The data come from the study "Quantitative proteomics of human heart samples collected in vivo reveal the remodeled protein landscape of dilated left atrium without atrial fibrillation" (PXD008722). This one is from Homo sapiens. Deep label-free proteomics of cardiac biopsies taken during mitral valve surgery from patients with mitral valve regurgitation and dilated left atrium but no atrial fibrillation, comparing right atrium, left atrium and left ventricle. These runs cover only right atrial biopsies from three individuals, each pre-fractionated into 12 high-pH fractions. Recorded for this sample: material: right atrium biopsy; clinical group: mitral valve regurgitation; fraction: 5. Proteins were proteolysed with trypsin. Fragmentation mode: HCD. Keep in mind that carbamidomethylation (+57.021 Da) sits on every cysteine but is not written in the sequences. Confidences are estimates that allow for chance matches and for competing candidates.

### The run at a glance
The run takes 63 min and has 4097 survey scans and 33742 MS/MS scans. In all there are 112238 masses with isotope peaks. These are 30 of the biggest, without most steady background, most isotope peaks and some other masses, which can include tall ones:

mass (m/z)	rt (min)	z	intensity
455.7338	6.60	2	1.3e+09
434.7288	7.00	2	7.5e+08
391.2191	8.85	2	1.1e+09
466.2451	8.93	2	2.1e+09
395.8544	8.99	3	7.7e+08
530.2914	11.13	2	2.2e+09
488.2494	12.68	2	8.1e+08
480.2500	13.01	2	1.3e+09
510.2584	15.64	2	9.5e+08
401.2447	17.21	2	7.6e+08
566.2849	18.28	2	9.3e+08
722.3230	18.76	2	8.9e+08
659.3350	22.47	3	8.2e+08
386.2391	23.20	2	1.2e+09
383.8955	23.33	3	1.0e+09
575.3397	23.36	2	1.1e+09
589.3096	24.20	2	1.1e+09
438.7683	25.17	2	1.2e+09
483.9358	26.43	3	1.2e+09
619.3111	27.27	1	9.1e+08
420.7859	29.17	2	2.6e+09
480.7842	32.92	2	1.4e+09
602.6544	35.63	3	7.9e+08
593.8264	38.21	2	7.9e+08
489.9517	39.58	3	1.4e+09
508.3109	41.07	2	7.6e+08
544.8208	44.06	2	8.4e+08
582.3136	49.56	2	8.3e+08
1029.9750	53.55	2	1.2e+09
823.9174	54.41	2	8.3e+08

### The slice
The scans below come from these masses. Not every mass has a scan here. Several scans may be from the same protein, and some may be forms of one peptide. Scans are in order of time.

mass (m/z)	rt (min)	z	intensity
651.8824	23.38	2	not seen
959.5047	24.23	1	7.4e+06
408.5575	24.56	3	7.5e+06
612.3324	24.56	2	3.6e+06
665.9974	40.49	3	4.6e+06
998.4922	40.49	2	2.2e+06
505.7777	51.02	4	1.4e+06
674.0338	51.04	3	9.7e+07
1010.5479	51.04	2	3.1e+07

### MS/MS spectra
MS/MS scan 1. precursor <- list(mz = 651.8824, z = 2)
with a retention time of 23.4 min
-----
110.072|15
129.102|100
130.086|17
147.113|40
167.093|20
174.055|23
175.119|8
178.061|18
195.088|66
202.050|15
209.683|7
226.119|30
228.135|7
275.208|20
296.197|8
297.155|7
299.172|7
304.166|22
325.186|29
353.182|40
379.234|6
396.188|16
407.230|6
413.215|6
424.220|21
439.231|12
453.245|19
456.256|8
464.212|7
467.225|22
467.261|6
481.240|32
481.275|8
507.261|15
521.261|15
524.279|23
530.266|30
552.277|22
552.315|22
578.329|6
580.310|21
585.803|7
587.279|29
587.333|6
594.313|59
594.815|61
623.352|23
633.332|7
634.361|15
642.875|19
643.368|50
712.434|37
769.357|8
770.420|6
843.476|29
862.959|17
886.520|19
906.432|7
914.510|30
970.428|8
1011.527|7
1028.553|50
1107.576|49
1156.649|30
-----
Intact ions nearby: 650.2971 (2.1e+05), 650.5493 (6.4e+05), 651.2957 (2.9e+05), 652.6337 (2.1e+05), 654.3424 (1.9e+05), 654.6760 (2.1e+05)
Marked peaks: 147.113: y1, 275.208: y2, 712.434: b6, 843.476: b7, 914.510: b8, 1028.553: b9, 1156.649: b10, 129.102: y1-H2O, 130.086: y1-NH3, 1011.527: b9-NH3, 886.520: a8, 642.875: parent-H2O++, 643.368: parent-NH3++
First choice: RLLSLEMANKK (secure, 99%)

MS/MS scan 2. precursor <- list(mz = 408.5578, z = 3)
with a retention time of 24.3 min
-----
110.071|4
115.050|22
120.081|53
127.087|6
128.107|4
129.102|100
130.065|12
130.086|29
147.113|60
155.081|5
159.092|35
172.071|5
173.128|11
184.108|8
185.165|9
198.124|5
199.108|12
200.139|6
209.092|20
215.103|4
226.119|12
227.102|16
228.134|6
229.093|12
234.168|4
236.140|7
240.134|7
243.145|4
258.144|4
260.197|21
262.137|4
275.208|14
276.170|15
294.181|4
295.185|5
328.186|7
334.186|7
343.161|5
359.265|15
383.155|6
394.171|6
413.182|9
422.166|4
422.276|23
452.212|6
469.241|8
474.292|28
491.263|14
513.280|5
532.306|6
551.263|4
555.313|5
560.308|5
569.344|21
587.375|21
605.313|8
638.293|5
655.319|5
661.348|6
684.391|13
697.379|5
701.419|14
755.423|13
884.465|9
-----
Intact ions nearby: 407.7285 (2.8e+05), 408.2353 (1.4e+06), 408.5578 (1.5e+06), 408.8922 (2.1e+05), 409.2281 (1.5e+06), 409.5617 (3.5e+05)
Marked peaks: 147.113: y1, 275.208: y2, 422.276: y3, 569.344: y4, 755.423: y5, 884.465: y6, 491.263: y7++, 555.313: y8++, 243.145: b2, 469.241: b4, 655.319: b5, 129.102: y1-H2O, 130.086: y1-NH3, 226.119: b2-NH3, 452.212: b4-NH3, 638.293: b5-NH3, 413.182: int(PEW), 120.081: imm F, 159.092: imm W
First choice: NKPEWFFKK (secure, 99%)
Probable co-eluting peptide: GGNLDVLK [z=2] - 115.050: b2, 229.093: b3, 260.197: y2, 359.265: y3, 474.292: y4, 587.375: y5, 701.419: y6

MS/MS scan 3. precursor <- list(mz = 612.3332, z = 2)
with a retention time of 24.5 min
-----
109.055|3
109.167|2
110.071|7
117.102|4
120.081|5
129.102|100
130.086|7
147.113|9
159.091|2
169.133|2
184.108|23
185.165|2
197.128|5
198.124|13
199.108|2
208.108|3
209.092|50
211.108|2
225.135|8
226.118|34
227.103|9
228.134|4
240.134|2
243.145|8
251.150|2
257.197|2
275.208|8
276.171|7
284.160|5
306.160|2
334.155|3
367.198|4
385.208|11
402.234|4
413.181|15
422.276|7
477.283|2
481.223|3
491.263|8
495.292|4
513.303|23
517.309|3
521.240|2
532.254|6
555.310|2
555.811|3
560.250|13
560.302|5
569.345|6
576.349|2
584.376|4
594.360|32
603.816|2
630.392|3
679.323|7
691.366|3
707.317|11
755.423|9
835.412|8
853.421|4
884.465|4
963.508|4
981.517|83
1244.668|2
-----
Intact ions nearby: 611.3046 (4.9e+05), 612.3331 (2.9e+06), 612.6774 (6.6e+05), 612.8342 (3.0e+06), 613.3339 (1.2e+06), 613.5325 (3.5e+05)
Same neutral mass as scan 2, at another charge and at about the same time. Recurring here: scan 2's y1, y2, y3, y4, y5, y6, y7++ and y8++.
Marked peaks: 147.113: y1, 275.208: y2, 422.276: y3, 569.345: y4, 755.423: y5, 884.465: y6, 981.517: y7, 491.263: y7++, 555.310: y8++, 243.145: b2, 129.102: y1-H2O, 130.086: y1-NH3, 257.197: y2-H2O, 963.508: y7-H2O, 225.135: b2-H2O, 226.118: b2-NH3, 603.816: parent-NH3++, 413.181: int(PEW), 481.223: int(WFF), 560.250: int(PEWF), 707.317: int(PEWFF), 835.412: int(PEWFFK), 120.081: imm F, 159.091: imm W, 555.811: y8++ isotope
First choice: NKPEWFFKK (secure, 99%)

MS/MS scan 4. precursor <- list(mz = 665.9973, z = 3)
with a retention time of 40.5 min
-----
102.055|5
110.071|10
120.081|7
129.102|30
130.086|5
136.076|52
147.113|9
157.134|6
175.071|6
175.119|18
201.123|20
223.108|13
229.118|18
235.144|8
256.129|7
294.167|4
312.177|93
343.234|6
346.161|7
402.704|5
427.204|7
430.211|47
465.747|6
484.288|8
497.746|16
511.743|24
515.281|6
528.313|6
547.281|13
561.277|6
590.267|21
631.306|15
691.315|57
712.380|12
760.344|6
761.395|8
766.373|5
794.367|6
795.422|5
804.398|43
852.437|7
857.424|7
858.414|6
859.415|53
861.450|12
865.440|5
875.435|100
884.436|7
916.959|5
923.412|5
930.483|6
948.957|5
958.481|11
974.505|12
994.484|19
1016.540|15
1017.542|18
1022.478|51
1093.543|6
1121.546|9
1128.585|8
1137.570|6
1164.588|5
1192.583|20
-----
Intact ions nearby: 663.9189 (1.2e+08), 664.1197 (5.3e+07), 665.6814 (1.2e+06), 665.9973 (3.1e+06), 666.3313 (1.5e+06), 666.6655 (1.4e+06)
Marked peaks: 175.119: y1, 312.177: y2, 427.204: y3, 590.267: y4, 691.315: y5, 346.161: y5++, 804.398: y6, 402.704: y6++, 875.435: y7, 974.505: y8, 1137.570: y9, 884.436: y14++, 948.957: y15++, 229.118: b2, 484.288: b4, 712.380: b6, 859.415: b7, 430.211: b7++, 1022.478: b8, 511.743: b8++, 1121.546: b9, 561.277: b9++, 1192.583: b10, 294.167: y2-H2O, 857.424: y7-H2O, 858.414: y7-NH3, 852.437: y14-CH4SO++, 916.959: y15-CH4SO++, 795.422: b7-CH4SO, 958.481: b8-CH4SO, 1128.585: b10-CH4SO, 201.123: a2, 994.484: a8, 1164.588: a10, 102.055: imm E, 110.071: imm H, 136.076: imm Y
First choice: VEVRPMM[Oxidation]YVALTYDHR (probable, 90%); VEVRPM[Oxidation]MYVALTYDHR (outside chance, 5%)
These differ only in where the modification sits.

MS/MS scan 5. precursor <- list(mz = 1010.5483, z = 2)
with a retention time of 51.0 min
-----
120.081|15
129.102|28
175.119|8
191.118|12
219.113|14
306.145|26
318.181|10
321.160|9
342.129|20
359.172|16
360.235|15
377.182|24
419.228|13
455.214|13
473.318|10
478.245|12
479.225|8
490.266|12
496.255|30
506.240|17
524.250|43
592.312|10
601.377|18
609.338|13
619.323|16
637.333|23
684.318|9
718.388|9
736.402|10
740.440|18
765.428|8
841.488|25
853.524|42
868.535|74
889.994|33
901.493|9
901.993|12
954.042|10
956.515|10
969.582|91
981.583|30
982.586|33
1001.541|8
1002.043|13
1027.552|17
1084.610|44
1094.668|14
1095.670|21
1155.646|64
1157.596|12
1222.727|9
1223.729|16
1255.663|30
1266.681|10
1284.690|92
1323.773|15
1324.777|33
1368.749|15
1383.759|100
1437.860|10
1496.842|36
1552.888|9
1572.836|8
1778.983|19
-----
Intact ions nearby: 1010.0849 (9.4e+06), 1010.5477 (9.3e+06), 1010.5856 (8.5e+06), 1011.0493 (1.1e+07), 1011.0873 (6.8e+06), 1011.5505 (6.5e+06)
Marked peaks: 360.235: y3, 473.318: y4, 601.377: y5, 868.535: y8, 969.582: y9, 1084.610: y10, 1155.646: y11, 1284.690: y12, 1383.759: y13, 1496.842: y14, 901.493: y17++, 219.113: b2, 377.182: b4, 524.250: b5, 637.333: b6, 736.402: b7, 129.102: y1-H2O, 1266.681: y12-H2O, 359.172: b4-H2O, 506.240: b5-H2O, 619.323: b6-H2O, 718.388: b7-H2O, 191.118: a2, 496.255: a5, 609.338: a6, 1001.541: parent-H2O++, 306.145: int(FTG), 318.181: int(GFI), 419.228: int(TGFI), 120.081: imm F, 901.993: y17++ isotope, 1002.043: parent-H2O++ isotope
First choice: AFTGFIVEADTPGIQIGRK (secure, 99%)

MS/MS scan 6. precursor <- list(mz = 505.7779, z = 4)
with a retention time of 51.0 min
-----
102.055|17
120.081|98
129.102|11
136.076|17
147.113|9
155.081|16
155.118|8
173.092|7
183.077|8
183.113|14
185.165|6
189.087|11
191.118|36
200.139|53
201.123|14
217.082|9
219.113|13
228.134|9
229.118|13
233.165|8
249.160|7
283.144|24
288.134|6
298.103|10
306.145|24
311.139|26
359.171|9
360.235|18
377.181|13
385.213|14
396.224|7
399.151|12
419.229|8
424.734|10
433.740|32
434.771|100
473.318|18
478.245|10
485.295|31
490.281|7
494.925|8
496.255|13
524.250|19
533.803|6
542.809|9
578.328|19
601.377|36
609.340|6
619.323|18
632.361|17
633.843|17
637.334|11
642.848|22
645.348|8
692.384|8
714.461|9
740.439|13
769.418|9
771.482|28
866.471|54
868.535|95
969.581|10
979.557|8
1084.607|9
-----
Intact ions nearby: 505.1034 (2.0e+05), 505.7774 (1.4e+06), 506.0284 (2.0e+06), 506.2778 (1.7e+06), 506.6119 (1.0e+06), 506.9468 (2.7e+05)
The same neutral mass as scan 5, at another charge and at about the same time. Shared peaks include that scan's b5, b6, y3, y4, y5, y8, y9 and y10.
Marked peaks: 147.113: y1, 360.235: y3, 473.318: y4, 601.377: y5, 714.461: y6, 771.482: y7, 868.535: y8, 434.771: y8++, 969.581: y9, 485.295: y9++, 1084.607: y10, 542.809: y10++, 578.328: y11++, 642.848: y12++, 692.384: y13++, 219.113: b2, 377.181: b4, 524.250: b5, 637.334: b6, 129.102: y1-H2O, 533.803: y10-H2O++, 633.843: y12-H2O++, 359.171: b4-H2O, 619.323: b6-H2O, 191.118: a2, 496.255: a5, 609.340: a6, 155.081: int(PG), 189.087: int(DT-CO), 201.123: int(VE-CO), 217.082: int(DT), 229.118: int(VE), 288.134: int(FTG-H2O), 306.145: int(FTG), 396.224: int(PGIQ), 419.229: int(TGFI), 102.055: imm E, 120.081: imm F
First choice: AFTGFIVEADTPGIQIGRK (secure, 99%)

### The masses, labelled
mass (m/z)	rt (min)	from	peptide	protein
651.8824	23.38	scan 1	RLLSLEMANKK	MRPS15
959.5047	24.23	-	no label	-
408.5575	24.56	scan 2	NKPEWFFKK	GSTO1
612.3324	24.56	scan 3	NKPEWFFKK	GSTO1
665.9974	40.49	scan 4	VEVRPMM[Oxidation]YVALTYDHR (site uncertain)	DLST
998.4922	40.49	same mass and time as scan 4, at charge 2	VEVRPMM[Oxidation]YVALTYDHR (site uncertain)	DLST
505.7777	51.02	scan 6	AFTGFIVEADTPGIQIGRK	ACADM
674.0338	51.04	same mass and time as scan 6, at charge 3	AFTGFIVEADTPGIQIGRK	ACADM
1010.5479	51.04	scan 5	AFTGFIVEADTPGIQIGRK	ACADM